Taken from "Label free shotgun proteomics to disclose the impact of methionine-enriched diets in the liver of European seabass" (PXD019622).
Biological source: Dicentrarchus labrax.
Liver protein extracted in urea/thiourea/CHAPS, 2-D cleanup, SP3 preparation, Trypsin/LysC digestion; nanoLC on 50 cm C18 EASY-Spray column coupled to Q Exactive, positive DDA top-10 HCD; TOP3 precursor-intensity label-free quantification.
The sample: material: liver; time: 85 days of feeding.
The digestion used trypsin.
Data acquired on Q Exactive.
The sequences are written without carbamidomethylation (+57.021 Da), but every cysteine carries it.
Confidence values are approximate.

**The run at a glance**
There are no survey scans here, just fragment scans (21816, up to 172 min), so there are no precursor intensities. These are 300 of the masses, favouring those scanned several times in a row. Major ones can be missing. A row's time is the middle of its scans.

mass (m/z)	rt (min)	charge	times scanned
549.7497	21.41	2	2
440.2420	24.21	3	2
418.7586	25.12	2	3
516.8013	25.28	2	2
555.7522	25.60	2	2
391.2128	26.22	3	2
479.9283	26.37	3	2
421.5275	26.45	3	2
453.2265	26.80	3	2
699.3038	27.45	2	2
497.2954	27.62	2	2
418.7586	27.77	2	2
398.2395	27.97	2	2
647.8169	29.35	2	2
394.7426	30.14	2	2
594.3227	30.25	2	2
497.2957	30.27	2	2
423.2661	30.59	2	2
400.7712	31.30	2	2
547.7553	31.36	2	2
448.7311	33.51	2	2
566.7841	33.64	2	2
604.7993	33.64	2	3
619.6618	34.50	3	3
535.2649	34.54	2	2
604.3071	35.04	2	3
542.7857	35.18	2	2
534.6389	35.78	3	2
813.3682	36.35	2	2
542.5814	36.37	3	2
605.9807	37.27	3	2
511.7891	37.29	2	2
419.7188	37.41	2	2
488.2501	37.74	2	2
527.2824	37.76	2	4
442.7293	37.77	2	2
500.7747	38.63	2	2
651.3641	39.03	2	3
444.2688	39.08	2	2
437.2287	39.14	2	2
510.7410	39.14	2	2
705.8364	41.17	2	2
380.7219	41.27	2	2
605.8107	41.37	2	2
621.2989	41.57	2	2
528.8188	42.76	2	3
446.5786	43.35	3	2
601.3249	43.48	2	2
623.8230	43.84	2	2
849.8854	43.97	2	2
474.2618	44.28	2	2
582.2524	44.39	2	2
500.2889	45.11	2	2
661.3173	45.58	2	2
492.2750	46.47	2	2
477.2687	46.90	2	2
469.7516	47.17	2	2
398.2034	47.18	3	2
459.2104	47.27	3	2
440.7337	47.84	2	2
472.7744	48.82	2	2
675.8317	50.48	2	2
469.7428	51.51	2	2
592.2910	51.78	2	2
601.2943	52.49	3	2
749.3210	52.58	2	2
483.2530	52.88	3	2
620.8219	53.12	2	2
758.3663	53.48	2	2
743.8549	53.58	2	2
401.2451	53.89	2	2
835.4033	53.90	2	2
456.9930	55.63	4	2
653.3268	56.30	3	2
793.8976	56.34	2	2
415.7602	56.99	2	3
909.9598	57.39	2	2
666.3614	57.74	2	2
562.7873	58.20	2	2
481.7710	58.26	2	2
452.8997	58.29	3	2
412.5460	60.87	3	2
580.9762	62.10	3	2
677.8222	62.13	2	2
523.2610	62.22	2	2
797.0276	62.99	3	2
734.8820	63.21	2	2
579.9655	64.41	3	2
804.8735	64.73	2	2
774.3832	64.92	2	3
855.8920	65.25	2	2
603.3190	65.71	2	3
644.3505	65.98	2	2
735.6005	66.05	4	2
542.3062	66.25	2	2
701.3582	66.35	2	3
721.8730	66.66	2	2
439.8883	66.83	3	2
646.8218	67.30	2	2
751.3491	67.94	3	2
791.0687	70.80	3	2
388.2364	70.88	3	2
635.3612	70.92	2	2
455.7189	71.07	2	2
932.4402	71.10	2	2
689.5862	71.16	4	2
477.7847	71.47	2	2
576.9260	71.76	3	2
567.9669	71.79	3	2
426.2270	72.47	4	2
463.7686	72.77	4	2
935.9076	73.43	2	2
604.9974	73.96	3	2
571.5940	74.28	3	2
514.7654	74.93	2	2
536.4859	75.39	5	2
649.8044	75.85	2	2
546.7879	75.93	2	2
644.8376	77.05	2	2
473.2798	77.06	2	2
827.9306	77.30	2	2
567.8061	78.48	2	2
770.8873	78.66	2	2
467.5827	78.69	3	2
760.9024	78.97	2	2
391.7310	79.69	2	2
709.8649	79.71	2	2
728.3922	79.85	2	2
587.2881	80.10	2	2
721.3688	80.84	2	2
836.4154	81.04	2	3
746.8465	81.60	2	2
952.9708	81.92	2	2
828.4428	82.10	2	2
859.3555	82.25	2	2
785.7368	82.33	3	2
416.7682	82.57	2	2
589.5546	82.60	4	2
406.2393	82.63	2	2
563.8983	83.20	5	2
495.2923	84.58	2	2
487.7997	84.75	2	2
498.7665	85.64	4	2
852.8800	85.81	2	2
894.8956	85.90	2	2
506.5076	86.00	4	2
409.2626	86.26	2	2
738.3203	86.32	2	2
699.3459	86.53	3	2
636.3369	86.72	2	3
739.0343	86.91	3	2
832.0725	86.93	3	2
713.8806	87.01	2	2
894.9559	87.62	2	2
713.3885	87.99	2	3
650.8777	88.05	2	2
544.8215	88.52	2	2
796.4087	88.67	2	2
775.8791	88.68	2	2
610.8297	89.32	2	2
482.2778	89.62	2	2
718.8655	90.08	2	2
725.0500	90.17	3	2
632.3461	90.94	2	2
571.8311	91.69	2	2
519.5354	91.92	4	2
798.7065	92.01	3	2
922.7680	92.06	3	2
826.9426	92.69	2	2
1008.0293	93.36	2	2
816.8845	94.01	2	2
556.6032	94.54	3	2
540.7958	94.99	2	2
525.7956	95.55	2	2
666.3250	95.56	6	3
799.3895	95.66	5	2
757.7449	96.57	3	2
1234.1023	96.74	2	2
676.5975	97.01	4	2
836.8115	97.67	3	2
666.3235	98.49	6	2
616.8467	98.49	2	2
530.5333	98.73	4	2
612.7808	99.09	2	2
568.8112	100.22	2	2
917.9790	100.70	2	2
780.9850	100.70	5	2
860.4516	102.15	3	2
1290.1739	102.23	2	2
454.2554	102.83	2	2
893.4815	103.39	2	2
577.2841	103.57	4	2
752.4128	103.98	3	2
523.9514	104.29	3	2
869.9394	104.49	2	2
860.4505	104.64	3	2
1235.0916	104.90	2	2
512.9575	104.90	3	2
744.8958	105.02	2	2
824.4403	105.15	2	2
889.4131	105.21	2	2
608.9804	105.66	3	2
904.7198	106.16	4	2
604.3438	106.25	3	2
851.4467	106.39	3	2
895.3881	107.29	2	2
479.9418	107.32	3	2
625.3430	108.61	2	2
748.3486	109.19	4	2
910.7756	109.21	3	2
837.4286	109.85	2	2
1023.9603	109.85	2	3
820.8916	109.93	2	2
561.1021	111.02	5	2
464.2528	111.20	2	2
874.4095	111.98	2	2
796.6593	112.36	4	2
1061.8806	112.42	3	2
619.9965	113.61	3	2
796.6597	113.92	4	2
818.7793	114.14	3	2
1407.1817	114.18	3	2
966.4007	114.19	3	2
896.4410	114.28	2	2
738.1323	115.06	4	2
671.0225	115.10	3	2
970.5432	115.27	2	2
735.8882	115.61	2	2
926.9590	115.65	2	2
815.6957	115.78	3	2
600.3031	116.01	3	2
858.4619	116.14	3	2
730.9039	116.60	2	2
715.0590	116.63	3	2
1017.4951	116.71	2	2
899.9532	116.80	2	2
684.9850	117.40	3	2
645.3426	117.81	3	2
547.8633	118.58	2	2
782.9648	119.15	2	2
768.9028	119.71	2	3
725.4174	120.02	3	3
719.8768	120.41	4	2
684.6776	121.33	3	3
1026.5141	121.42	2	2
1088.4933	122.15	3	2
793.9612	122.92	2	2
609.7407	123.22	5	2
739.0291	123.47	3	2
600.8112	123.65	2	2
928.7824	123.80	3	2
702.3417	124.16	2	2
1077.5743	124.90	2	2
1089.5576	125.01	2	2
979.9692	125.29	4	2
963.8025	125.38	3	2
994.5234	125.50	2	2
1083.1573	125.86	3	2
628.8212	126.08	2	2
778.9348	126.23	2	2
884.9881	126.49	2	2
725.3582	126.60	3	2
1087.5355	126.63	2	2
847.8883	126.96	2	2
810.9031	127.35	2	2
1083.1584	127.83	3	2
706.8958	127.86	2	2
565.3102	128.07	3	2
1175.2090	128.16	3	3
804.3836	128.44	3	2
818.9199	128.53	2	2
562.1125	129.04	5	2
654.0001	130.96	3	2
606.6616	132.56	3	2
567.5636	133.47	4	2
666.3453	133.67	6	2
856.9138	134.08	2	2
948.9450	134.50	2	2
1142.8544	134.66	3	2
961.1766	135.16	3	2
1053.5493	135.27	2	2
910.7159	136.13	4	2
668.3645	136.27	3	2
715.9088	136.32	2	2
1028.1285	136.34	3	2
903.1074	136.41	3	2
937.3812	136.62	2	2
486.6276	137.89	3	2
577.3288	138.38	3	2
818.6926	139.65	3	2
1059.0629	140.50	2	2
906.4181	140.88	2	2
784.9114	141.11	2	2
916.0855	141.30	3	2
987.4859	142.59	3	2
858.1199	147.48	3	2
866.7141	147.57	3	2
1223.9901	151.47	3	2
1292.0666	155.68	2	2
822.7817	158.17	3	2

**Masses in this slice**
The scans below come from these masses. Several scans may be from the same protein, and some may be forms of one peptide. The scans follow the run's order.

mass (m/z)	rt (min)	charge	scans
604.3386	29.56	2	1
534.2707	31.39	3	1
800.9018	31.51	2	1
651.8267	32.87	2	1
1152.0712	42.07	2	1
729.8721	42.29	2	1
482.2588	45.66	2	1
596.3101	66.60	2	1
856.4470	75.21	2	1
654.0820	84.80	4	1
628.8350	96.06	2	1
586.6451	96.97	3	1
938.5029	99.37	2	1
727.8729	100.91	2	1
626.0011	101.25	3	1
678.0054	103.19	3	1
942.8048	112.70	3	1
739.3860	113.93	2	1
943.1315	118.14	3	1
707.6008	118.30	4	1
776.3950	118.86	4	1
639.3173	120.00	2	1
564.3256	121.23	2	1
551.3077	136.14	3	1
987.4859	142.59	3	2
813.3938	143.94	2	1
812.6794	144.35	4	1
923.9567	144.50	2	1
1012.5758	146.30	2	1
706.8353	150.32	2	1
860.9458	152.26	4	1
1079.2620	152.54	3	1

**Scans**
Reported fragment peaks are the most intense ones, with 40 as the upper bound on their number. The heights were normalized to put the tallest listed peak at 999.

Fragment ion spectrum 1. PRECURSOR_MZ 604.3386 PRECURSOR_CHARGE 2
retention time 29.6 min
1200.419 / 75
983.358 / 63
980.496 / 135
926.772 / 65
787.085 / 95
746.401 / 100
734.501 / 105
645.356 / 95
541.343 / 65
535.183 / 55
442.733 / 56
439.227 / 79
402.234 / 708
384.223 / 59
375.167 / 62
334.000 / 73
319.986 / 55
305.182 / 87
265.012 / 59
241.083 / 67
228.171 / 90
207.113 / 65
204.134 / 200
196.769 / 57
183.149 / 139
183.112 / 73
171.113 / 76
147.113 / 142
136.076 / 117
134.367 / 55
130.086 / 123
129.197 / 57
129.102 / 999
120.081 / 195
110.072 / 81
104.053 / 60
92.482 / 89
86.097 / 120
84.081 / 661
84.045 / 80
Assigned peaks: 147.11 y1, 204.13 y2, 305.18 y3, 402.23 y4, 645.36 y7, 746.40 y8, 980.50 y10, 228.17 b2, 129.10 y1-H2O, 130.09 y1-NH3, 384.22 y4-H2O, 84.08 imm K-NH3, 120.08 imm F
Ranked matches:
1. KVSFTGSVPTGK (99%)
From: Aldehyde dehydrogenase 9 family, member A1a, tandem duplicate 2 (LOC127350611, A0A8P4JYZ5)

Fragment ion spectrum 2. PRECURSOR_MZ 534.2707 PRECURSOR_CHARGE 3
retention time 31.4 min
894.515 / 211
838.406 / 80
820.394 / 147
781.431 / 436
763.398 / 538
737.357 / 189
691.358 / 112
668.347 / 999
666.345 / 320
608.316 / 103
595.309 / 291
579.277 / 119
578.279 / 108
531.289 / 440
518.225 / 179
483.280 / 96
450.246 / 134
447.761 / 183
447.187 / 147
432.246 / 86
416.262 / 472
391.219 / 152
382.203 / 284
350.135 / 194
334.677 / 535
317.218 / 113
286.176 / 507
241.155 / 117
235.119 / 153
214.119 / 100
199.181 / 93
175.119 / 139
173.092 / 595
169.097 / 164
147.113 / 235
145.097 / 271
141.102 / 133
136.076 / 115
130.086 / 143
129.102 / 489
Assigned peaks: 147.11 y1, 317.22 y3, 432.25 y4, 595.31 y5, 666.35 y6, 763.40 y7, 382.20 y7++, 214.12 b2, 450.25 b4, 608.32 b6, 737.36 b7, 838.41 b8, 129.10 y1-H2O, 130.09 y1-NH3, 578.28 y5-NH3, 820.39 b8-H2O, 350.14 int AYD, 447.19 int PAYD, 518.23 int PAYDA, 136.08 imm Y
Ranked matches:
1. VNVHGTETPAYDAVK (99%)
From: Malate dehydrogenase (LOC127355049, A0A8C4E2L8)

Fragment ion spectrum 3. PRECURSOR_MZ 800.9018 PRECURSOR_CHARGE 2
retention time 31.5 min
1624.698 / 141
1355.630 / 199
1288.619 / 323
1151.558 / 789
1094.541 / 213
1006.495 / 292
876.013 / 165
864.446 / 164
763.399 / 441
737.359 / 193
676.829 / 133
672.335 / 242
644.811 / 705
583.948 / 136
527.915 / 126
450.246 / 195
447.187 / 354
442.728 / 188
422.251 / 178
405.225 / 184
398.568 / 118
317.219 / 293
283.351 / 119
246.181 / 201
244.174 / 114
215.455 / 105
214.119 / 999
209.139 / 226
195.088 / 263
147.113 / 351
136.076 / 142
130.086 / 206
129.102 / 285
The same neutral mass as scan 2, in a different charge state and at about the same time. Shared peaks include scan 2's b2, b4, b7, y1, y3 and y7.
Assigned peaks: 147.11 y1, 246.18 y2, 317.22 y3, 763.40 y7, 864.45 y8, 1094.54 y10, 1151.56 y11, 1288.62 y12, 644.81 y12++, 214.12 b2, 450.25 b4, 737.36 b7, 1006.50 b10, 1355.63 b13, 129.10 y1-H2O, 130.09 y1-NH3, 422.25 a4, 195.09 int HG, 447.19 int PAYD, 136.08 imm Y
Ranked matches:
1. VNVHGTETPAYDAVK (99%)
From: Malate dehydrogenase (LOC127355049, A0A8C4E2L8)

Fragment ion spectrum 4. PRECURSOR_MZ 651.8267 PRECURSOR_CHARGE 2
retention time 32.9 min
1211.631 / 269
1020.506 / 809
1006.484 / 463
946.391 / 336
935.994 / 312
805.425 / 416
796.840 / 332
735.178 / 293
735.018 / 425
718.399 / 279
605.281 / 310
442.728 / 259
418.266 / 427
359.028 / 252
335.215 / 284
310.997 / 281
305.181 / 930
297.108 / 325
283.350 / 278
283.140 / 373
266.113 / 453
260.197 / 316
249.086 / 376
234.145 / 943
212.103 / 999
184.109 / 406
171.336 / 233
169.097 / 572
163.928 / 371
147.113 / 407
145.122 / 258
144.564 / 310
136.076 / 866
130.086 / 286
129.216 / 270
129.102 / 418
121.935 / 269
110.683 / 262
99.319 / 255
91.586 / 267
Assigned peaks: 147.11 y1, 234.15 y2, 305.18 y3, 418.27 y4, 805.43 y7, 1020.51 y9, 212.10 b2, 283.14 b3, 129.10 y1-H2O, 130.09 y1-NH3, 266.11 b3-NH3, 184.11 a2
Ranked matches:
1. NPANTNCLIASK (99%)
From: Malate dehydrogenase (LOC127355049, A0A8C4E2L8)

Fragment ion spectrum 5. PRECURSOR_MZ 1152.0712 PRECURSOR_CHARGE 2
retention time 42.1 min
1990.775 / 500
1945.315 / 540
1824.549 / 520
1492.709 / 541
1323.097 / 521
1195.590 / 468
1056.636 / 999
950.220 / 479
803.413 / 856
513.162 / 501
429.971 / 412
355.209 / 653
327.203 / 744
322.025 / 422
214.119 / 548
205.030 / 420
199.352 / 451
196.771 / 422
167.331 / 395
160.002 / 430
Assigned peaks: 355.21 y3, 803.41 y7, 1195.59 y10, 214.12 b2, 327.20 b3
Ranked matches:
1. NVIIWGNHSSTQYPDVHHAK (90%)
From: Malate dehydrogenase (LOC127355049, A0A8C4E2L8)

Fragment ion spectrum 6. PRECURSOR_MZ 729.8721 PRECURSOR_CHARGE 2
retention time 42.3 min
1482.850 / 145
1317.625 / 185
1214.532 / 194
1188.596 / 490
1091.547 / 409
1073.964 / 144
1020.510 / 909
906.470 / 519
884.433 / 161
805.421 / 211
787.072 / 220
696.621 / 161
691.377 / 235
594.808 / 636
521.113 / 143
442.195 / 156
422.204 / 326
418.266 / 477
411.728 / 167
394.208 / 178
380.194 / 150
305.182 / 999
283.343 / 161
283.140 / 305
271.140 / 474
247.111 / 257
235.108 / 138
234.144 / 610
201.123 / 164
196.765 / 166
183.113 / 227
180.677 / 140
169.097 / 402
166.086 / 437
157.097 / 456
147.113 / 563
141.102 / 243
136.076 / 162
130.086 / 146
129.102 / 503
Compared with scan 4, this peptide measures about 156.09 Da heavier. The peaks in common include that scan's y1, y2, y3, y4, y7 and y9.
Assigned peaks: 147.11 y1, 234.14 y2, 305.18 y3, 418.27 y4, 691.38 y6, 805.42 y7, 906.47 y8, 1020.51 y9, 1091.55 y10, 1188.60 y11, 594.81 y11++, 157.10 b2, 271.14 b3, 130.09 y1-NH3, 394.21 y7-H2O++, 422.20 b5-NH3, 129.10 a2, 141.10 int PA-CO, 169.10 int PA, 283.14 int NPA
Ranked matches:
1. VGNPANTNCLIASK (99%)
From: Malate dehydrogenase (LOC127355049, A0A8C4E2L8)

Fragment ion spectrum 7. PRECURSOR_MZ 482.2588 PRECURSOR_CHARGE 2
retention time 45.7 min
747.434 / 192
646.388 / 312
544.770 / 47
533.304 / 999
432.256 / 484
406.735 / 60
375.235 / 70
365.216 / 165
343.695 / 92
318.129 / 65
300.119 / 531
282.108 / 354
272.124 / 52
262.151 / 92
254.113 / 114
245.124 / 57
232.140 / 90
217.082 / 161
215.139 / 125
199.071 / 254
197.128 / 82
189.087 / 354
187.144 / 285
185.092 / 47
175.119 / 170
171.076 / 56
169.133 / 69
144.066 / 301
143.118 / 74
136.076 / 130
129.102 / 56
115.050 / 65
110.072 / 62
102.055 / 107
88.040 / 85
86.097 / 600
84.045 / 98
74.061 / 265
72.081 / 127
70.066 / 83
Assigned peaks: 175.12 y1, 262.15 y2, 375.24 y3, 432.26 y4, 533.30 y5, 646.39 y6, 747.43 y7, 217.08 b2, 318.13 b3, 245.12 y2-NH3, 365.22 y7-H2O++, 199.07 b2-H2O, 300.12 b3-H2O, 88.04 a1, 189.09 a2, 187.14 int TL-CO, 197.13 int TL-H2O, 215.14 int TL, 74.06 imm T, 86.10 imm L/I
Ranked matches:
1. DTTLTGLSR (99%)
From: Trifunctional enzyme subunit alpha, mitochondrial (A0A8C4H9J1)

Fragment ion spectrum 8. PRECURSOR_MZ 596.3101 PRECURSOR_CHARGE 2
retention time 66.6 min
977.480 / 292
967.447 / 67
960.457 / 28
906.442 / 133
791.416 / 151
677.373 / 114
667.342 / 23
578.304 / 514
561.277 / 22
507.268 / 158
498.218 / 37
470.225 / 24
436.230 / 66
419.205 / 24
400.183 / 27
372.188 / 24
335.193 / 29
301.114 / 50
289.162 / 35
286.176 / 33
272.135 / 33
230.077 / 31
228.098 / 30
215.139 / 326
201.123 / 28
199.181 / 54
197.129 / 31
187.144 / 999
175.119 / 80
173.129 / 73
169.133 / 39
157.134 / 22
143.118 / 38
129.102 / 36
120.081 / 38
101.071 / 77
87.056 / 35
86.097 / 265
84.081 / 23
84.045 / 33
Assigned peaks: 175.12 y1, 289.16 y2, 436.23 y3, 507.27 y4, 578.30 y5, 677.37 y6, 791.42 y7, 906.44 y8, 977.48 y9, 215.14 b2, 286.18 b3, 272.14 y2-NH3, 419.21 y3-NH3, 561.28 y5-NH3, 960.46 y9-NH3, 197.13 b2-H2O, 498.22 b5-NH3, 667.34 b7-H2O, 187.14 a2, 230.08 int DN, 301.11 int ADN, 400.18 int ADNV, 86.10 imm L/I, 87.06 imm N, 120.08 imm F
Ranked matches:
1. TLADNVAAFNR (99%)
From: (S)-2-hydroxy-acid oxidase (hao1, A0A8C4EIC0)

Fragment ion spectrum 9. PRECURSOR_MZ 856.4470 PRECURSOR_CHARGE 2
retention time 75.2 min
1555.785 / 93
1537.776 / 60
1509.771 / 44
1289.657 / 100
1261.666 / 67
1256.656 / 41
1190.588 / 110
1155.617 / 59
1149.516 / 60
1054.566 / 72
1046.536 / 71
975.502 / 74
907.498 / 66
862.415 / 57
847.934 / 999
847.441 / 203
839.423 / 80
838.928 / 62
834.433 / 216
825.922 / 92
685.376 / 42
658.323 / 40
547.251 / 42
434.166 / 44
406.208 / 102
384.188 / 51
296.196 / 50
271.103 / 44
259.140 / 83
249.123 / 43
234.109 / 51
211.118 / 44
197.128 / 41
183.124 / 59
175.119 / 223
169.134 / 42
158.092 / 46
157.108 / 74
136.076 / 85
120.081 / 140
Assigned peaks: 175.12 y1, 907.50 y9, 1054.57 y10, 1155.62 y11, 1256.66 y12, 1555.79 y15, 658.32 b6, 862.42 b8, 975.50 b9, 1046.54 b10, 1190.59 b12, 1289.66 b13, 1537.78 b15, 157.11 y1-H2O, 158.09 y1-NH3, 259.14 y2-NH3, 406.21 y3-NH3, 211.12 b2-NH3, 1261.67 a13, 1509.77 a15, 847.44 prec-H2O++, 847.93 prec-NH3++, 249.12 int TF, 120.08 imm F
Ranked matches:
1. RANNTTFGLASGVFTR (99%)
From: Aldehyde dehydrogenase 9 family, member A1a, tandem duplicate 2 (LOC127350611, A0A8P4JYZ5)

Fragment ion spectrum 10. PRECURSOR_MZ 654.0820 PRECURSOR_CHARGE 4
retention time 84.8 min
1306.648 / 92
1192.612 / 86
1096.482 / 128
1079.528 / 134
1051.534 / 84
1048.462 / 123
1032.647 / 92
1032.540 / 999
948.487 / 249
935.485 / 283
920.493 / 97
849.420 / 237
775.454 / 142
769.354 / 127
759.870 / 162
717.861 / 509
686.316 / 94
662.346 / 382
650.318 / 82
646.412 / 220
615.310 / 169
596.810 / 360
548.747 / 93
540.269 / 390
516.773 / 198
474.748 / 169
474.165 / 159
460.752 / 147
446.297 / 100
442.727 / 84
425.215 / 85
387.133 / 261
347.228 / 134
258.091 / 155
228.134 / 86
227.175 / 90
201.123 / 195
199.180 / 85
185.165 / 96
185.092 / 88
Assigned peaks: 347.23 y3, 446.30 y4, 646.41 y6, 775.45 y7, 935.49 y8, 1032.54 y9, 516.77 y9++, 201.12 b2, 615.31 b5, 849.42 b7, 425.22 b7++, 948.49 b8, 474.75 b8++, 1079.53 b9, 540.27 b9++, 1192.61 b10, 596.81 b10++, 1306.65 b11, 717.86 b12++, 920.49 a8, 1051.53 a9, 228.13 int LN, 258.09 int PC, 387.13 int PCE, 474.17 int PCES, 686.32 int PCESIV
Ranked matches:
1. LSEERPHVMLNQFPCESIVTVK (99%)
From: Tubulin tyrosine ligase-like family, member 12 (ttll12, A0A8C4GVS1)

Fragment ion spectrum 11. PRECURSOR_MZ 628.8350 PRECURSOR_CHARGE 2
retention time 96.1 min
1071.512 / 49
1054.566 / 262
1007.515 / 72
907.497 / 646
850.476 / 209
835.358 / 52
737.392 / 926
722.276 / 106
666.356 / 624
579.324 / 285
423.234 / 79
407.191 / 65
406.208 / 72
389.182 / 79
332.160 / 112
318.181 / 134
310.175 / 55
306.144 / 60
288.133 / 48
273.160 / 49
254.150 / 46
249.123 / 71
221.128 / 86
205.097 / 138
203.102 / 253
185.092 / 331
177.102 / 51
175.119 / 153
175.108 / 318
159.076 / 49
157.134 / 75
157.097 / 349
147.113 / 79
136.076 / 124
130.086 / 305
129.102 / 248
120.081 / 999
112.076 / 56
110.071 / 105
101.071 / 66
Compared with scan 9, the neutral mass is about 455.22 Da lighter. Recurring here: that scan's y1, y9 and y10. Moved by the same mass: scan 9's b6 to 203.10 (b2 here), b8 to 407.19 (b4 here).
Assigned peaks: 175.12 y1, 423.23 y3, 579.32 y5, 666.36 y6, 737.39 y7, 850.48 y8, 907.50 y9, 1054.57 y10, 203.10 b2, 407.19 b4, 406.21 y3-NH3, 185.09 b2-H2O, 332.16 b3-H2O, 389.18 b4-H2O, 175.11 a2, 129.10 int GV-CO, 157.10 int GV, 159.08 int AS, 177.10 int FG-CO, 205.10 int FG, 221.13 int TF-CO, 249.12 int TF, 288.13 int TFG-H2O, 306.14 int TFG, 318.18 int FGL, 120.08 imm F
Ranked matches:
1. TTFGLASGVFTR (99%)
From: Aldehyde dehydrogenase 9 family, member A1a, tandem duplicate 2 (LOC127350611, A0A8P4JYZ5)

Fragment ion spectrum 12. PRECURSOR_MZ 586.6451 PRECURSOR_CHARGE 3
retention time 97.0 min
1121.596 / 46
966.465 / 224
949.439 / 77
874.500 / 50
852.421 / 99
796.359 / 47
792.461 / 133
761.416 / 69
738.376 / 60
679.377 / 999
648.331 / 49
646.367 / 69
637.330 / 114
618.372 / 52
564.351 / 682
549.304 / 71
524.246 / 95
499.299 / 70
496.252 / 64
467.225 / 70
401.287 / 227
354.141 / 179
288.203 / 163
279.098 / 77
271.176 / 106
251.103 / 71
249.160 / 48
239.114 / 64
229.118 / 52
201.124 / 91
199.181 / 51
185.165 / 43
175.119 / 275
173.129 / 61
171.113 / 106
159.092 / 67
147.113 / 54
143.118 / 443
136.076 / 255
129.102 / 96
Assigned peaks: 175.12 y1, 288.20 y2, 401.29 y3, 564.35 y4, 679.38 y5, 792.46 y6, 1121.60 y9, 171.11 b2, 524.25 b5, 637.33 b6, 738.38 b7, 852.42 b8, 966.47 b9, 271.18 y2-NH3, 949.44 b9-NH3, 143.12 a2, 496.25 a5, 201.12 int LD-CO, 229.12 int LD, 239.11 int TH, 251.10 int DY-CO, 279.10 int DY, 354.14 int DTH, 467.23 int LDTH, 136.08 imm Y
Ranked matches:
1. GLDTHITNNLDYIIR (99%)
From: Tubulin tyrosine ligase-like family, member 12 (ttll12, A0A8C4GVS1)

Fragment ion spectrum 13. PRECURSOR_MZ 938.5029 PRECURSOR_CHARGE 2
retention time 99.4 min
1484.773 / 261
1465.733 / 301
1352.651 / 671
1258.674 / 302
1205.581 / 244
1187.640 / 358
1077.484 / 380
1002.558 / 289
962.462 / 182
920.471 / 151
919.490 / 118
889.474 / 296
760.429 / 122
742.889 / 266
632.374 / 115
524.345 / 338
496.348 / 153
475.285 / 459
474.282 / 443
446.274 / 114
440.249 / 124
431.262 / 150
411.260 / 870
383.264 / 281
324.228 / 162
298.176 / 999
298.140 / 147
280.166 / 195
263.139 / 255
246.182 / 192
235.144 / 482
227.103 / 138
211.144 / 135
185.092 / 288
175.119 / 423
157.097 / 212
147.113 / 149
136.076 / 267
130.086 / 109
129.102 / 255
Assigned peaks: 147.11 y1, 246.18 y2, 431.26 y4, 962.46 y8, 1077.48 y9, 1205.58 y10, 1352.65 y11, 1465.73 y12, 185.09 b2, 298.18 b3, 411.26 b4, 524.35 b5, 129.10 y1-H2O, 130.09 y1-NH3, 280.17 b3-H2O, 157.10 a2, 383.26 a4, 496.35 a5, 211.14 int PL, 324.23 int PLL
Ranked matches:
1. SPLLIFKDCELENAVK (90%)
From: Aldehyde dehydrogenase 9 family, member A1a, tandem duplicate 2 (LOC127350611, A0A8P4JYZ5)

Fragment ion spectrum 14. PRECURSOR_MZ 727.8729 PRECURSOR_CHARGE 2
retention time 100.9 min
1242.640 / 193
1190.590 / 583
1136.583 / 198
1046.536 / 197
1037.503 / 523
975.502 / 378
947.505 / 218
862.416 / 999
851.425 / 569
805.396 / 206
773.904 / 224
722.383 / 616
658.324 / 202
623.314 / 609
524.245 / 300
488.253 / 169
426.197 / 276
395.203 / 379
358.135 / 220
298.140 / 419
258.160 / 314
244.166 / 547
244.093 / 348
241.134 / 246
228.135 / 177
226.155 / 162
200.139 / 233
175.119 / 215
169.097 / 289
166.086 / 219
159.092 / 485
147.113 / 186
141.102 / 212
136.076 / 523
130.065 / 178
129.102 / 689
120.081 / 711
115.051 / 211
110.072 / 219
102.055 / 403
Against scan 9, the neutral mass is about 257.15 Da lighter. Recurring here: scan 9's b6, b8, b9, b10 and b12.
Assigned peaks: 166.09 y1, 658.32 b6, 805.40 b7, 862.42 b8, 975.50 b9, 488.25 b9++, 1046.54 b10, 1190.59 b12, 947.51 a9, 120.08 imm F
Ranked matches:
1. RANNTTFGLASGVF (99%)
From: Aldehyde dehydrogenase 9 family, member A1a, tandem duplicate 2 (LOC127350611, A0A8P4JYZ5)

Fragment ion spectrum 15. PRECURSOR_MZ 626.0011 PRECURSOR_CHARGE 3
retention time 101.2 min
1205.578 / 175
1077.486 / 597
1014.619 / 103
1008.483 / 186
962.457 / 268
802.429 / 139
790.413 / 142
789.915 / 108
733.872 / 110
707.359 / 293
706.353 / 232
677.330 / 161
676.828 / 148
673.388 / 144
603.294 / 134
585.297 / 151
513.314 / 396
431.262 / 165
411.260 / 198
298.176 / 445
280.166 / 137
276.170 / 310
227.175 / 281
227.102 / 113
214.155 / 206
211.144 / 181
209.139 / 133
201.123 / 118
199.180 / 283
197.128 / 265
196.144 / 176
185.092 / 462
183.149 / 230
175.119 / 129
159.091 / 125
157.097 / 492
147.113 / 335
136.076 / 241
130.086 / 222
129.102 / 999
The same neutral mass as scan 13, at another charge, but 2 min later. Recurring here: that scan's b2, b3, b4, y1, y4, y8, y9 and y10.
Assigned peaks: 147.11 y1, 431.26 y4, 673.39 y6, 802.43 y7, 962.46 y8, 1077.49 y9, 1205.58 y10, 603.29 y10++, 676.83 y11++, 789.92 y13++, 185.09 b2, 298.18 b3, 411.26 b4, 129.10 y1-H2O, 130.09 y1-NH3, 280.17 b3-H2O, 157.10 a2, 183.15 int PL-CO, 199.18 int LL-CO, 211.14 int PL, 227.18 int LL, 276.17 int FK, 677.33 y11++ M+1, 790.41 y13++ M+1
Ranked matches:
1. SPLLIFKDCELENAVK (99%)
From: Aldehyde dehydrogenase 9 family, member A1a, tandem duplicate 2 (LOC127350611, A0A8P4JYZ5)

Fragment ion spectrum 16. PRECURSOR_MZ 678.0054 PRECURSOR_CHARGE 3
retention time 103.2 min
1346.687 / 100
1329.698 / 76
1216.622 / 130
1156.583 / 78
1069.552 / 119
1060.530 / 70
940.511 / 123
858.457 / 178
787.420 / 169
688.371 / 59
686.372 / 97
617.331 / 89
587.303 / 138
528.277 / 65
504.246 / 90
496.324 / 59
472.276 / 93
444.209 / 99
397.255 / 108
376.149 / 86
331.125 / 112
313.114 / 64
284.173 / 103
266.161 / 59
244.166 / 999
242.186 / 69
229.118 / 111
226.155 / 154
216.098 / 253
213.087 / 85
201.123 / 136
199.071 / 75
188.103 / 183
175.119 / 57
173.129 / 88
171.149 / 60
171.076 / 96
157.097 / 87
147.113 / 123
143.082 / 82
Assigned peaks: 147.11 y1, 284.17 y2, 397.26 y3, 496.32 y4, 940.51 y8, 1069.55 y9, 1216.62 y10, 1329.70 y11, 157.10 b2, 266.16 y2-H2O
Ranked matches:
1. VGVGETCLFESEDLVLHK (99%)
From: Growth arrest-specific 2a (A0A8P4KTK0)
Likely interfering peptide: NTDILKPDYLATVDIDPK, charge 3, m/z 677.69; its peaks: 216.10 b2, 244.17 y2, 331.13 b3, 444.21 b4, 472.28 y4, 587.30 y5, 686.37 y6, 787.42 y7, 858.46 y8, 1060.53 b9, 1346.69 y12

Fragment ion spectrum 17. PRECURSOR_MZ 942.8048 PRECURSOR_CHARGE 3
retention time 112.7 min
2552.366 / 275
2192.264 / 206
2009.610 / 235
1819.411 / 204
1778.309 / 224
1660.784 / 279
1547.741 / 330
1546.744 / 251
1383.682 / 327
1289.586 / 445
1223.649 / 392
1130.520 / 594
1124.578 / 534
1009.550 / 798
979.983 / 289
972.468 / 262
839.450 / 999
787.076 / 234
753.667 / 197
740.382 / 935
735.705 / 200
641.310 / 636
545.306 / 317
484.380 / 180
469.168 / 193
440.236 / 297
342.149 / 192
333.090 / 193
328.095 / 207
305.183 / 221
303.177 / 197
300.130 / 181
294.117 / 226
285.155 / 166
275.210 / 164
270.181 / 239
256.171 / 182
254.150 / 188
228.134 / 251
Assigned peaks: 303.18 y3, 440.24 y4, 641.31 y6, 740.38 y7, 839.45 y8, 1009.55 y10, 1124.58 y11, 1223.65 y12, 1383.68 y13, 1546.74 y14, 1660.78 y15, 979.98 y18++, 270.18 b3, 228.13 int LN, 285.16 int LNG, 300.13 int NGQ, 1547.74 y14 M+1
Ranked matches:
1. GVLNGQDAIQAVNYCVDGIVVSNHGAR (99%)
From: (S)-2-hydroxy-acid oxidase (hao1, A0A8C4EIC0)

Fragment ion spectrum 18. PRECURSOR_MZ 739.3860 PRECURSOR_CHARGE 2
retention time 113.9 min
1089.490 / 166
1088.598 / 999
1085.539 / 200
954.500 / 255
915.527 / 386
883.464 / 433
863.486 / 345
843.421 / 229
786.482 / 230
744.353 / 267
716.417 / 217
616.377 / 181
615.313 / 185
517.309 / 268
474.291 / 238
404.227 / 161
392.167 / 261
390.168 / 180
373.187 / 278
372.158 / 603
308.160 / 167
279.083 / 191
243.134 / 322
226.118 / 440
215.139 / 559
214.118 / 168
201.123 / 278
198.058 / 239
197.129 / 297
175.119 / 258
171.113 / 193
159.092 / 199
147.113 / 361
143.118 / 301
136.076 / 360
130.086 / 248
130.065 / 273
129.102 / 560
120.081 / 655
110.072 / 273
Assigned peaks: 147.11 y1, 474.29 y4, 716.42 y6, 863.49 y7, 1088.60 y9, 243.13 b2, 390.17 b3, 129.10 y1-H2O, 130.09 y1-NH3, 372.16 b3-H2O, 215.14 a2, 226.12 int PQ, 373.19 int PQF, 615.31 int PQFLE, 744.35 int PQFLEE, 120.08 imm F
Ranked matches:
1. EIM[Oxidation]PQFLEEVVK (99%)
From: Aldehyde dehydrogenase 9 family, member A1a, tandem duplicate 2 (LOC127350611, A0A8P4JYZ5)

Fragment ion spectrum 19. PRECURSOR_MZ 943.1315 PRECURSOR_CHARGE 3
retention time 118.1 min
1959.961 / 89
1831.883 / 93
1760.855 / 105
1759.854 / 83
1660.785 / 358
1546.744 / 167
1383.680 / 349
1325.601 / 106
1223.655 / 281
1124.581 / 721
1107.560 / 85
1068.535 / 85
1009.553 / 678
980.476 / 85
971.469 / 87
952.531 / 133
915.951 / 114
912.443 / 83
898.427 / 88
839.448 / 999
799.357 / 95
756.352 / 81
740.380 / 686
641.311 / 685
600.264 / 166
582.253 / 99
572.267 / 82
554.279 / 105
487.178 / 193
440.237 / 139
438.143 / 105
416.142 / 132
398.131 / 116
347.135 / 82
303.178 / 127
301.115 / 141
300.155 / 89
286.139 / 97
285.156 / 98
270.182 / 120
Relative to scan 17, this peptide measures about 0.98 Da heavier. Shared peaks include scan 17's y7, y8, y10, y11, y12, y13, y14 and y15.
Assigned peaks: 303.18 y3, 440.24 y4, 554.28 y5, 641.31 y6, 740.38 y7, 839.45 y8, 952.53 y9, 1009.55 y10, 1124.58 y11, 1223.66 y12, 1383.68 y13, 1546.74 y14, 1660.79 y15, 1759.85 y16, 915.95 y17++, 270.18 b3, 756.35 b8, 1068.54 b11, 1107.56 y11-NH3, 971.47 y18-NH3++, 980.48 b10-NH3, 285.16 int AVN, 286.14 int LN[Deamidated]G, 300.16 int DAI, 301.12 int N[Deamidated]GQ, 416.14 int N[Deamidated]GQD, 438.14 int NYC, 1760.86 y16 M+1
Ranked matches:
1. GVLN[Deamidated]GQDAIQAVNYCVDGIVVSNHGAR (95%)
From: (S)-2-hydroxy-acid oxidase (hao1, A0A8C4EIC0)

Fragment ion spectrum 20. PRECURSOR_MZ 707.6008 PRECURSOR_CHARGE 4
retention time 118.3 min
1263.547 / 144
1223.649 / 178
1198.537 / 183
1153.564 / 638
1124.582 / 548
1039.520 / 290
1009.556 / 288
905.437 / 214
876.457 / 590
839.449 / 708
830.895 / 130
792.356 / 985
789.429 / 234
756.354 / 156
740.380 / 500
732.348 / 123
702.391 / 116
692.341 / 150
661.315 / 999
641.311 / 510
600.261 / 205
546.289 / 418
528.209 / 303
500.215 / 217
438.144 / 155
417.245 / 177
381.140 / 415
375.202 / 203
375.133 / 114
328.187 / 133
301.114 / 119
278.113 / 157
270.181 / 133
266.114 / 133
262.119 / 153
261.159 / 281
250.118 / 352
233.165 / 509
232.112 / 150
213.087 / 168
The same neutral mass as scan 19, in a different charge state and at about the same time. Shared peaks include that scan's b3, b8, y6, y7, y8, y10, y11 and y12.
Assigned peaks: 641.31 y6, 740.38 y7, 839.45 y8, 1009.56 y10, 1124.58 y11, 1223.65 y12, 692.34 y13++, 830.90 y15++, 270.18 b3, 756.35 b8, 301.11 int N[Deamidated]GQ, 328.19 int VLN[Deamidated], 375.13 int CVD, 438.14 int NYC
Ranked matches:
1. GVLN[Deamidated]GQDAIQAVNYCVDGIVVSNHGAR (80%)
From: (S)-2-hydroxy-acid oxidase (hao1, A0A8C4EIC0), if the peptide is right

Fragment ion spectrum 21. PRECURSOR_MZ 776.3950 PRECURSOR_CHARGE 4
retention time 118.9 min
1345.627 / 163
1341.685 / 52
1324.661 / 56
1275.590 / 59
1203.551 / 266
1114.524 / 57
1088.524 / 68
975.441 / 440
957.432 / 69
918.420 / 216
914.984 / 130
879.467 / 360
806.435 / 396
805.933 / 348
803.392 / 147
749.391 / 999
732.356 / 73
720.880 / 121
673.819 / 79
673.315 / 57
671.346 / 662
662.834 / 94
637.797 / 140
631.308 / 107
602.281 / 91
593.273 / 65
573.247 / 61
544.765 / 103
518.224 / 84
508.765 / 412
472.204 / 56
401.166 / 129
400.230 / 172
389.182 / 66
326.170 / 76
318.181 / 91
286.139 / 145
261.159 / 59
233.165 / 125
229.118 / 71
Assigned peaks: none made
Ranked matches: unassigned

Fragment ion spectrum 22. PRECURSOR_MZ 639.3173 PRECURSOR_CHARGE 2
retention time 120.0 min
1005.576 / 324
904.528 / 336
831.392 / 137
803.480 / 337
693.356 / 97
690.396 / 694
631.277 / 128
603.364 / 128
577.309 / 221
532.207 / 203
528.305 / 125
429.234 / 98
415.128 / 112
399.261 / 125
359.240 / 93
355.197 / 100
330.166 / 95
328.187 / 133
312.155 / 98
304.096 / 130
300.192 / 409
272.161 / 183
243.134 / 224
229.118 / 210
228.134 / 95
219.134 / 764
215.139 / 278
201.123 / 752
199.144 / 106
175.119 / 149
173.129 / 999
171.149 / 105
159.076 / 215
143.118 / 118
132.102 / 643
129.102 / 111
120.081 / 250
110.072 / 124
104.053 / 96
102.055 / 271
Assigned peaks: 132.10 y1, 219.13 y2, 201.12 b2, 300.19 b3, 399.26 b4, 528.31 b5, 831.39 b8, 330.17 y3-H2O, 429.23 y4-H2O, 173.13 a2, 171.15 int VV-CO, 199.14 int VV, 229.12 int VE, 304.10 int MGD, 328.19 int VVE, 102.06 imm E, 104.05 imm M
Ranked matches:
1. TVVVEMGDVESL (99%)
From: Aldehyde dehydrogenase 9 family, member A1a, tandem duplicate 2 (LOC127350611, A0A8P4JYZ5)

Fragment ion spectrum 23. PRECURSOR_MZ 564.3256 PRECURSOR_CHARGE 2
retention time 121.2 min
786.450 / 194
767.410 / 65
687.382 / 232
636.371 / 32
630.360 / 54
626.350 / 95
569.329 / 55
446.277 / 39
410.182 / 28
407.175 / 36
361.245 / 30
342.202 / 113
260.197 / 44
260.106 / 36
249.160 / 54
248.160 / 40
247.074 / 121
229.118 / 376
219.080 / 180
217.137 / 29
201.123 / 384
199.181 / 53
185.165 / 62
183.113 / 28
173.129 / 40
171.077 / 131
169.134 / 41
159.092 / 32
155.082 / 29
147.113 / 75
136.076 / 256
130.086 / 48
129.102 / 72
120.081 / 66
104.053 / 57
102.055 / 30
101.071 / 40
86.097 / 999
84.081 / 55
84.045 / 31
Assigned peaks: 147.11 y1, 260.20 y2, 446.28 y3, 630.36 y5, 687.38 y6, 786.45 y7, 229.12 b2, 342.20 b3, 129.10 y1-H2O, 130.09 y1-NH3, 201.12 a2, 155.08 int GP, 84.08 imm K-NH3, 86.10 imm L/I, 159.09 imm W
Ranked matches:
1. DLIVGPSWLK (99%)
From: Large ribosomal subunit protein mL51 (mrpl51, A0A8P4K496)

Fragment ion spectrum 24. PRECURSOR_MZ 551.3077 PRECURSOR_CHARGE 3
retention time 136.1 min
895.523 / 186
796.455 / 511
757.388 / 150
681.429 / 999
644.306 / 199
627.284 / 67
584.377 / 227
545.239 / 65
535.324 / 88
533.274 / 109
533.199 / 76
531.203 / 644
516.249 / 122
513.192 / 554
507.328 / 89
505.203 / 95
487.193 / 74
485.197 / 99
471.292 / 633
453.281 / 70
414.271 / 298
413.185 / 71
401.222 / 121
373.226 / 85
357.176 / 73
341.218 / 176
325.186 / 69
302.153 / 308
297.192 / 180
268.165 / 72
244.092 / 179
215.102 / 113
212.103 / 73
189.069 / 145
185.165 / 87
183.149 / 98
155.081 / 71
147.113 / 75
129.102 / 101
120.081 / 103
Assigned peaks: 147.11 y1, 414.27 y4, 471.29 y5, 584.38 y6, 681.43 y7, 341.22 y7++, 796.46 y8, 895.52 y9, 189.07 b2, 302.15 b3, 401.22 b4, 516.25 b5, 644.31 b6, 757.39 b7, 129.10 y1-H2O, 627.28 b6-NH3, 373.23 a4, 155.08 int GP, 212.10 int GPG, 215.10 int VD, 244.09 int DQ, 268.17 int PLG, 325.19 int LGPG, 357.18 int DQL, 535.32 int PLGPGL
Ranked matches:
1. MGLVDQLVDPLGPGLK (99%)
From: Trifunctional enzyme subunit alpha, mitochondrial (A0A8C4H9J1)

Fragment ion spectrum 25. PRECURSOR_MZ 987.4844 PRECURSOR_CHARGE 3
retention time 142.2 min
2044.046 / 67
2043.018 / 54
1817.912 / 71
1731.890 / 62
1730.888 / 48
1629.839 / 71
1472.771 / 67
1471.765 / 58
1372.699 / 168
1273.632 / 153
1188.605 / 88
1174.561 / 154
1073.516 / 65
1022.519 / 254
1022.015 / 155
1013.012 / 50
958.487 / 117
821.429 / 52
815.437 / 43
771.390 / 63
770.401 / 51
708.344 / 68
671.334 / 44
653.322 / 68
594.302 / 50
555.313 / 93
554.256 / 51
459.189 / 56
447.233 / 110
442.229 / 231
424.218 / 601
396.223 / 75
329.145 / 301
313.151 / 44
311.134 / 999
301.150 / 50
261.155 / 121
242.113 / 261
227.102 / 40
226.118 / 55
Assigned peaks: 261.16 y3, 447.23 y4, 594.30 y5, 708.34 y6, 821.43 y7, 958.49 y8, 1073.52 y9, 1174.56 y10, 1273.63 y11, 1372.70 y12, 1471.77 y13, 1629.84 y15, 1730.89 y16, 1817.91 y17, 2043.02 y20, 1022.02 y20++, 242.11 b2, 329.15 b3, 442.23 b4, 555.31 b5, 771.39 b7, 1013.01 y20-H2O++, 311.13 b3-H2O, 424.22 b4-H2O, 301.15 a3, 226.12 int PGA, 313.15 int PGAS, 1022.52 y20++ M+1, 1472.77 y13 M+1, 1731.89 y16 M+1
Ranked matches:
1. [Acetyl]-AQSILDTM[Oxidation]PGASTGTVVVTDHLNFWGGK (99%)
From: Aldehyde dehydrogenase 9 family, member A1a, tandem duplicate 2 (LOC127350611, A0A8P4JYZ5)

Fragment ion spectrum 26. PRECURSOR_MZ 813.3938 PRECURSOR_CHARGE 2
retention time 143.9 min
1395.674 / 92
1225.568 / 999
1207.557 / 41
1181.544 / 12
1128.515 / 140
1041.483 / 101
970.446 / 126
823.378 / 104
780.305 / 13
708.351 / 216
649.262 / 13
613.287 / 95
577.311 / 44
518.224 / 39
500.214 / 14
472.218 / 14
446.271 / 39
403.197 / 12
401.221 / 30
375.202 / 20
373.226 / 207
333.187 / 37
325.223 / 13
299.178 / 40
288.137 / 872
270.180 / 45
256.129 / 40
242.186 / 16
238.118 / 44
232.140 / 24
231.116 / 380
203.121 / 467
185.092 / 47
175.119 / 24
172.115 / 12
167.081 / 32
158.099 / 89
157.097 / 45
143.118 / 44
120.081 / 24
Assigned peaks: 175.12 y1, 232.14 y2, 333.19 y3, 446.27 y4, 577.31 y5, 708.35 y6, 823.38 y7, 970.45 y8, 1041.48 y9, 1128.52 y10, 1225.57 y11, 613.29 y11++, 1395.67 y13, 231.12 b2, 288.14 b3, 401.22 b4, 1207.56 y11-H2O, 203.12 a2, 373.23 a4, 157.10 int VG, 167.08 int PS-H2O, 185.09 int PS, 238.12 int PSA-H2O, 256.13 int PSA, 270.18 int VGL, 403.20 int PSAF, 518.22 int PSAFD, 649.26 int PSAFDM, 120.08 imm F
Ranked matches:
1. MVGLPSAFDMMLTGR (99%)
From: Trifunctional enzyme subunit alpha, mitochondrial (A0A8C4H9J1)

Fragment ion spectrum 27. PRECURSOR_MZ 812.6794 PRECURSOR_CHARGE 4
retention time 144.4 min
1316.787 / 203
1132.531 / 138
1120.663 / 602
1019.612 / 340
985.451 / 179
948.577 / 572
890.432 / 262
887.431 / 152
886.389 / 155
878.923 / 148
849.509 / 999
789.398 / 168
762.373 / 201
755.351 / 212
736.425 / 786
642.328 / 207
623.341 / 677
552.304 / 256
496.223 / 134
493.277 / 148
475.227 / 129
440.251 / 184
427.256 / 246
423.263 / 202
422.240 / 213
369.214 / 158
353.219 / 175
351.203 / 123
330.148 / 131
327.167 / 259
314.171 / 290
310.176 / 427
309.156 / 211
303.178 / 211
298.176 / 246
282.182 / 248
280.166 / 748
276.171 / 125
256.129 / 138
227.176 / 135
Assigned peaks: 310.18 y2, 423.26 y3, 552.30 y4, 623.34 y5, 736.43 y6, 849.51 y7, 948.58 y8, 1019.61 y9, 1120.66 y10, 1316.79 y12, 256.13 b3, 327.17 b4, 440.25 b5, 309.16 b4-H2O, 422.24 b5-H2O, 493.28 b6-H2O, 227.18 int IL, 276.17 int FK, 280.17 int TPV-H2O, 282.18 int PAL, 298.18 int TPV, 314.17 int LAE, 330.15 int PMT, 353.22 int APAL, 369.21 int PVTA, 427.26 int ILAE
Ranked matches:
1. SAPALACGNAMVFKPSPMTPVTAVILAEIYK (90%)
From: Aldehyde dehydrogenase 9 family, member A1a, tandem duplicate 2 (LOC127350611, A0A8P4JYZ5)

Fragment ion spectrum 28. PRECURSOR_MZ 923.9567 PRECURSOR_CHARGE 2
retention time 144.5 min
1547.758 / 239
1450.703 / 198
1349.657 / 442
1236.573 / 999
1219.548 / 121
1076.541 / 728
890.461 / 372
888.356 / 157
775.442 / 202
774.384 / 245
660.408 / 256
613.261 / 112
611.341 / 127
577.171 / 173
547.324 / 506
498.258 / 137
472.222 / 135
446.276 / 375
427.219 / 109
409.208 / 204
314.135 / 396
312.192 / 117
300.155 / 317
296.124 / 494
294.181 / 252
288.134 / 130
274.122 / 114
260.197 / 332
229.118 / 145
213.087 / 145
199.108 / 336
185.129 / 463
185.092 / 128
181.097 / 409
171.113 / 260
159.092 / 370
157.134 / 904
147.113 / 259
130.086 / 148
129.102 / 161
Assigned peaks: 147.11 y1, 260.20 y2, 446.28 y3, 547.32 y4, 660.41 y5, 775.44 y6, 890.46 y7, 1076.54 y8, 1236.57 y9, 1349.66 y10, 1450.70 y11, 1547.76 y12, 774.38 y12++, 185.13 b2, 300.16 b3, 498.26 b5, 611.34 b6, 129.10 y1-H2O, 130.09 y1-NH3, 1219.55 y9-NH3, 157.13 a2, 171.11 int PT-CO, 181.10 int PT-H2O, 185.09 int DP-CO, 199.11 int PT, 213.09 int DP, 229.12 int ID, 274.12 int LC, 288.13 int TW, 294.18 int PTL-H2O, 296.12 int DPT-H2O, 312.19 int PTL, 314.14 int DPT, 427.22 int IDPT, 472.22 int PTLC, 577.17 int CWDD, 159.09 imm W
Ranked matches:
1. AIDPTLCWDDITWLK (99%)
From: (S)-2-hydroxy-acid oxidase (hao1, A0A8C4EIC0)

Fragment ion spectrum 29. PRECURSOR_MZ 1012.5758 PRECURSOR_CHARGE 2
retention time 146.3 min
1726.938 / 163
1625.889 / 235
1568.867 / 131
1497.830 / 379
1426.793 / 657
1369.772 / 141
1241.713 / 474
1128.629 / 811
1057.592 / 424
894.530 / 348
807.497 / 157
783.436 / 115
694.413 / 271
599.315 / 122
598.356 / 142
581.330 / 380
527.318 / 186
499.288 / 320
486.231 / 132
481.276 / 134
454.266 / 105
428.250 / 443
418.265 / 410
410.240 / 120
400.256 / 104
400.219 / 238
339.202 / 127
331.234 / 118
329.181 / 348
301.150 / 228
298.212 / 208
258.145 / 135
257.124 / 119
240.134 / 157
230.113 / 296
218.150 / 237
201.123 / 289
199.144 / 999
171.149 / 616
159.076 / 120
Assigned peaks: 218.15 y2, 331.23 y3, 418.27 y4, 581.33 y5, 694.41 y6, 807.50 y7, 894.53 y8, 1057.59 y9, 1128.63 y10, 1241.71 y11, 1369.77 y12, 1426.79 y13, 1497.83 y14, 1568.87 y15, 1625.89 y16, 1726.94 y17, 199.14 b2, 298.21 b3, 527.32 b6, 598.36 b7, 783.44 b9, 201.12 y2-NH3, 400.26 y4-H2O, 171.15 a2, 159.08 int TG, 230.11 int TGA, 240.13 int VTG-H2O, 257.12 int AGQ, 258.15 int VTG, 301.15 int TGAA, 329.18 int VTGA
Ranked matches:
1. VVVTGAAGQIAYSLLYSIAK (99%)
From: Malate dehydrogenase (LOC127355049, A0A8C4E2L8)

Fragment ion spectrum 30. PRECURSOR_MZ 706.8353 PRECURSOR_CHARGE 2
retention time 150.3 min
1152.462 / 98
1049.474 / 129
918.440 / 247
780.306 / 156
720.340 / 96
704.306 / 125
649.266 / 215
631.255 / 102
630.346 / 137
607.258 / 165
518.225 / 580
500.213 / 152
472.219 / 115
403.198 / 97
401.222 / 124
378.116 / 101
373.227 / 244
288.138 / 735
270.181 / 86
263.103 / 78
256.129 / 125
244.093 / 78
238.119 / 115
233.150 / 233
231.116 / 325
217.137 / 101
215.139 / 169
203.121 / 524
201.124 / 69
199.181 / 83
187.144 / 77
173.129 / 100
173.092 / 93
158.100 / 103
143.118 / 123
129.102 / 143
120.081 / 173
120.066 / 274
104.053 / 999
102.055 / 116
Against scan 26, the neutral mass is about 213.12 Da lighter. Shared peaks include scan 26's b2, b3 and b4. Moved by the same mass: scan 26's y3 to 120.07 (y1 here), y4 to 233.15 (y2 here).
Assigned peaks: 120.07 y1, 233.15 y2, 231.12 b2, 288.14 b3, 401.22 b4, 918.44 b9, 1049.47 b10, 102.06 y1-H2O, 215.14 y2-H2O, 203.12 a2, 373.23 a4, 238.12 int PSA-H2O, 256.13 int PSA, 263.10 int FD, 270.18 int VGL, 378.12 int DMM, 403.20 int PSAF, 518.23 int PSAFD, 649.27 int PSAFDM, 104.05 imm M, 120.08 imm F
Ranked matches:
1. MVGLPSAFDMMLT (99%)
From: Trifunctional enzyme subunit alpha, mitochondrial (A0A8C4H9J1)

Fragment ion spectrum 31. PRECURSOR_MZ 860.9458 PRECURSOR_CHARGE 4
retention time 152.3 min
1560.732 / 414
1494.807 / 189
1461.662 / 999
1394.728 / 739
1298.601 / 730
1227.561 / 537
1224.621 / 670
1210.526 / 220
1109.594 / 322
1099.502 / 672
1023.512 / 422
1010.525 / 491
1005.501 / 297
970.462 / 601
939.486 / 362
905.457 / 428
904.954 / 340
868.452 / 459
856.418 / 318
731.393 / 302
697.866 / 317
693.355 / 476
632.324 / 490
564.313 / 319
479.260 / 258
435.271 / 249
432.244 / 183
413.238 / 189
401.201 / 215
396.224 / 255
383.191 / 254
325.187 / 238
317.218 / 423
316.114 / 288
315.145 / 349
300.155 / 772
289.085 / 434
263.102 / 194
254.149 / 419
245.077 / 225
Assigned peaks: 317.22 y3, 432.24 y4, 632.32 y6, 731.39 y7, 868.45 y8, 939.49 y9, 1010.53 y10, 1109.59 y11, 1224.62 y12, 1394.73 y14, 697.87 y14++, 904.95 y18++, 300.16 b3, 413.24 b4, 1023.51 b10, 1005.50 b10-H2O, 245.08 int DE, 254.15 int PVG, 316.11 int ADE, 325.19 int PVGA, 396.22 int PVGAA, 401.20 int DALT, 905.46 y18++ M+1
Ranked matches:
1. LDALTTGFGFPVGAATLADEVGIDVAAHVAEDLGK (90%)
From: Trifunctional enzyme subunit alpha, mitochondrial (A0A8C4H9J1)

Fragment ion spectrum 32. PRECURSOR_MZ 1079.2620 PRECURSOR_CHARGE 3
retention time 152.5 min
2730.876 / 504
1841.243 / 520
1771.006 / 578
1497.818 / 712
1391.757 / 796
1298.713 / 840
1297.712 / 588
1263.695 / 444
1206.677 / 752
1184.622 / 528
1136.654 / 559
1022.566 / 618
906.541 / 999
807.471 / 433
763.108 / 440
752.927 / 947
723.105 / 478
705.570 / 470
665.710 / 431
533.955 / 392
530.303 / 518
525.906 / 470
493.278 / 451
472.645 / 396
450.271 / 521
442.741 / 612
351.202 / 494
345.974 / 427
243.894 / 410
Assigned peaks: 351.20 y3, 450.27 y4, 1184.62 y11, 1297.71 y12, 1497.82 y14, 807.47 b7, 906.54 b8, 1206.68 b12, 1263.70 b13, 1391.76 b14, 752.93 b15++, 1298.71 b25-H2O++
Ranked matches:
1. [Acetyl]-AEPIRVVVTGAAGQIAYSLLYSIAKGDVFGK (90%)
From: Malate dehydrogenase (LOC127355049, A0A8C4E2L8)

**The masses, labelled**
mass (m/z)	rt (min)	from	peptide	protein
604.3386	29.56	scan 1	KVSFTGSVPTGK	Aldehyde dehydrogenase 9 family, member A1a, tandem duplicate 2 (A0A8P4JYZ5)
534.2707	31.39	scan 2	VNVHGTETPAYDAVK	Malate dehydrogenase (A0A8C4E2L8)
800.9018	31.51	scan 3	VNVHGTETPAYDAVK	Malate dehydrogenase (A0A8C4E2L8)
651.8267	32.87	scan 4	NPANTNCLIASK	Malate dehydrogenase (A0A8C4E2L8)
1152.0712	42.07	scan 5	NVIIWGNHSSTQYPDVHHAK	Malate dehydrogenase (A0A8C4E2L8)
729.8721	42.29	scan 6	VGNPANTNCLIASK	Malate dehydrogenase (A0A8C4E2L8)
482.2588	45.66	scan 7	DTTLTGLSR	Trifunctional enzyme subunit alpha, mitochondrial (A0A8C4H9J1)
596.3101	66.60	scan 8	TLADNVAAFNR	hao1
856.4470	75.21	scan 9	RANNTTFGLASGVFTR	Aldehyde dehydrogenase 9 family, member A1a, tandem duplicate 2 (A0A8P4JYZ5)
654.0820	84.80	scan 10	LSEERPHVMLNQFPCESIVTVK	ttll12
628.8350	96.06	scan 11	TTFGLASGVFTR	Aldehyde dehydrogenase 9 family, member A1a, tandem duplicate 2 (A0A8P4JYZ5)
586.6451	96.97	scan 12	GLDTHITNNLDYIIR	ttll12
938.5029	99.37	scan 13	SPLLIFKDCELENAVK	Aldehyde dehydrogenase 9 family, member A1a, tandem duplicate 2 (A0A8P4JYZ5)
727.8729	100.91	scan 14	RANNTTFGLASGVF	Aldehyde dehydrogenase 9 family, member A1a, tandem duplicate 2 (A0A8P4JYZ5)
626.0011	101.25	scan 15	SPLLIFKDCELENAVK	Aldehyde dehydrogenase 9 family, member A1a, tandem duplicate 2 (A0A8P4JYZ5)
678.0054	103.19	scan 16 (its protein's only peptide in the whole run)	VGVGETCLFESEDLVLHK	Growth arrest-specific 2a (A0A8P4KTK0) (rests on one peptide)
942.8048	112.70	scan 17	GVLNGQDAIQAVNYCVDGIVVSNHGAR	hao1
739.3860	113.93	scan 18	EIM[Oxidation]PQFLEEVVK	Aldehyde dehydrogenase 9 family, member A1a, tandem duplicate 2 (A0A8P4JYZ5)
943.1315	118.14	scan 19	GVLN[Deamidated]GQDAIQAVNYCVDGIVVSNHGAR	hao1
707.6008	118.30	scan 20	GVLN[Deamidated]GQDAIQAVNYCVDGIVVSNHGAR (uncertain)	hao1, if the peptide is right
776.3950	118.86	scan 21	unlabelled	-
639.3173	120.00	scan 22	TVVVEMGDVESL	Aldehyde dehydrogenase 9 family, member A1a, tandem duplicate 2 (A0A8P4JYZ5)
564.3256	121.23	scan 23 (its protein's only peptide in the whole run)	DLIVGPSWLK	mrpl51 (rests on one peptide)
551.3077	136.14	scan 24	MGLVDQLVDPLGPGLK	Trifunctional enzyme subunit alpha, mitochondrial (A0A8C4H9J1)
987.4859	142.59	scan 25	[Acetyl]-AQSILDTM[Oxidation]PGASTGTVVVTDHLNFWGGK	Aldehyde dehydrogenase 9 family, member A1a, tandem duplicate 2 (A0A8P4JYZ5)
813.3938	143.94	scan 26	MVGLPSAFDMMLTGR	Trifunctional enzyme subunit alpha, mitochondrial (A0A8C4H9J1)
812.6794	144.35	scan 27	SAPALACGNAMVFKPSPMTPVTAVILAEIYK	Aldehyde dehydrogenase 9 family, member A1a, tandem duplicate 2 (A0A8P4JYZ5)
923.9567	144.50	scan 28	AIDPTLCWDDITWLK	hao1
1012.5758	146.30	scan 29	VVVTGAAGQIAYSLLYSIAK	Malate dehydrogenase (A0A8C4E2L8)
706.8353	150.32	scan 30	MVGLPSAFDMMLT	Trifunctional enzyme subunit alpha, mitochondrial (A0A8C4H9J1)
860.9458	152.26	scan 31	LDALTTGFGFPVGAATLADEVGIDVAAHVAEDLGK	Trifunctional enzyme subunit alpha, mitochondrial (A0A8C4H9J1)
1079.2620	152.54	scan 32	[Acetyl]-AEPIRVVVTGAAGQIAYSLLYSIAKGDVFGK	Malate dehydrogenase (A0A8C4E2L8)

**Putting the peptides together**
- Scans 1, 9, 11, 13, 14, 15, 18, 22, 25 and 27: 9 peptides of Aldehyde dehydrogenase 9 family, member A1a, tandem duplicate 2 (LOC127350611, A0A8P4JYZ5). These scans cover residues 43-70, 219-249, 279-290, 311-326, 351-362, 463-478 and 534-545 of its 546 residues.
- Scans 2, 3, 4, 5, 6, 29 and 32: 6 peptides of Malate dehydrogenase (LOC127355049, A0A8C4E2L8). These scans cover residues 20-50, 147-160 and 198-232 of its 351 residues.
- Scans 7, 24, 26, 30 and 31: 5 peptides of Trifunctional enzyme subunit alpha, mitochondrial (A0A8C4H9J1). These scans cover residues 172-186, 196-211, 372-380 and 552-586 of its 744 residues.
- Scans 8, 17, 19 and 28: 3 peptides of (S)-2-hydroxy-acid oxidase (hao1, A0A8C4EIC0). These scans cover residues 36-46, 215-229 and 240-266 of its 372 residues. Scan 20 may belong here too.
- Scans 10 and 12: 2 peptides of Tubulin tyrosine ligase-like family, member 12 (ttll12, A0A8C4GVS1). These scans cover residues 336-357 and 416-430 of its 634 residues.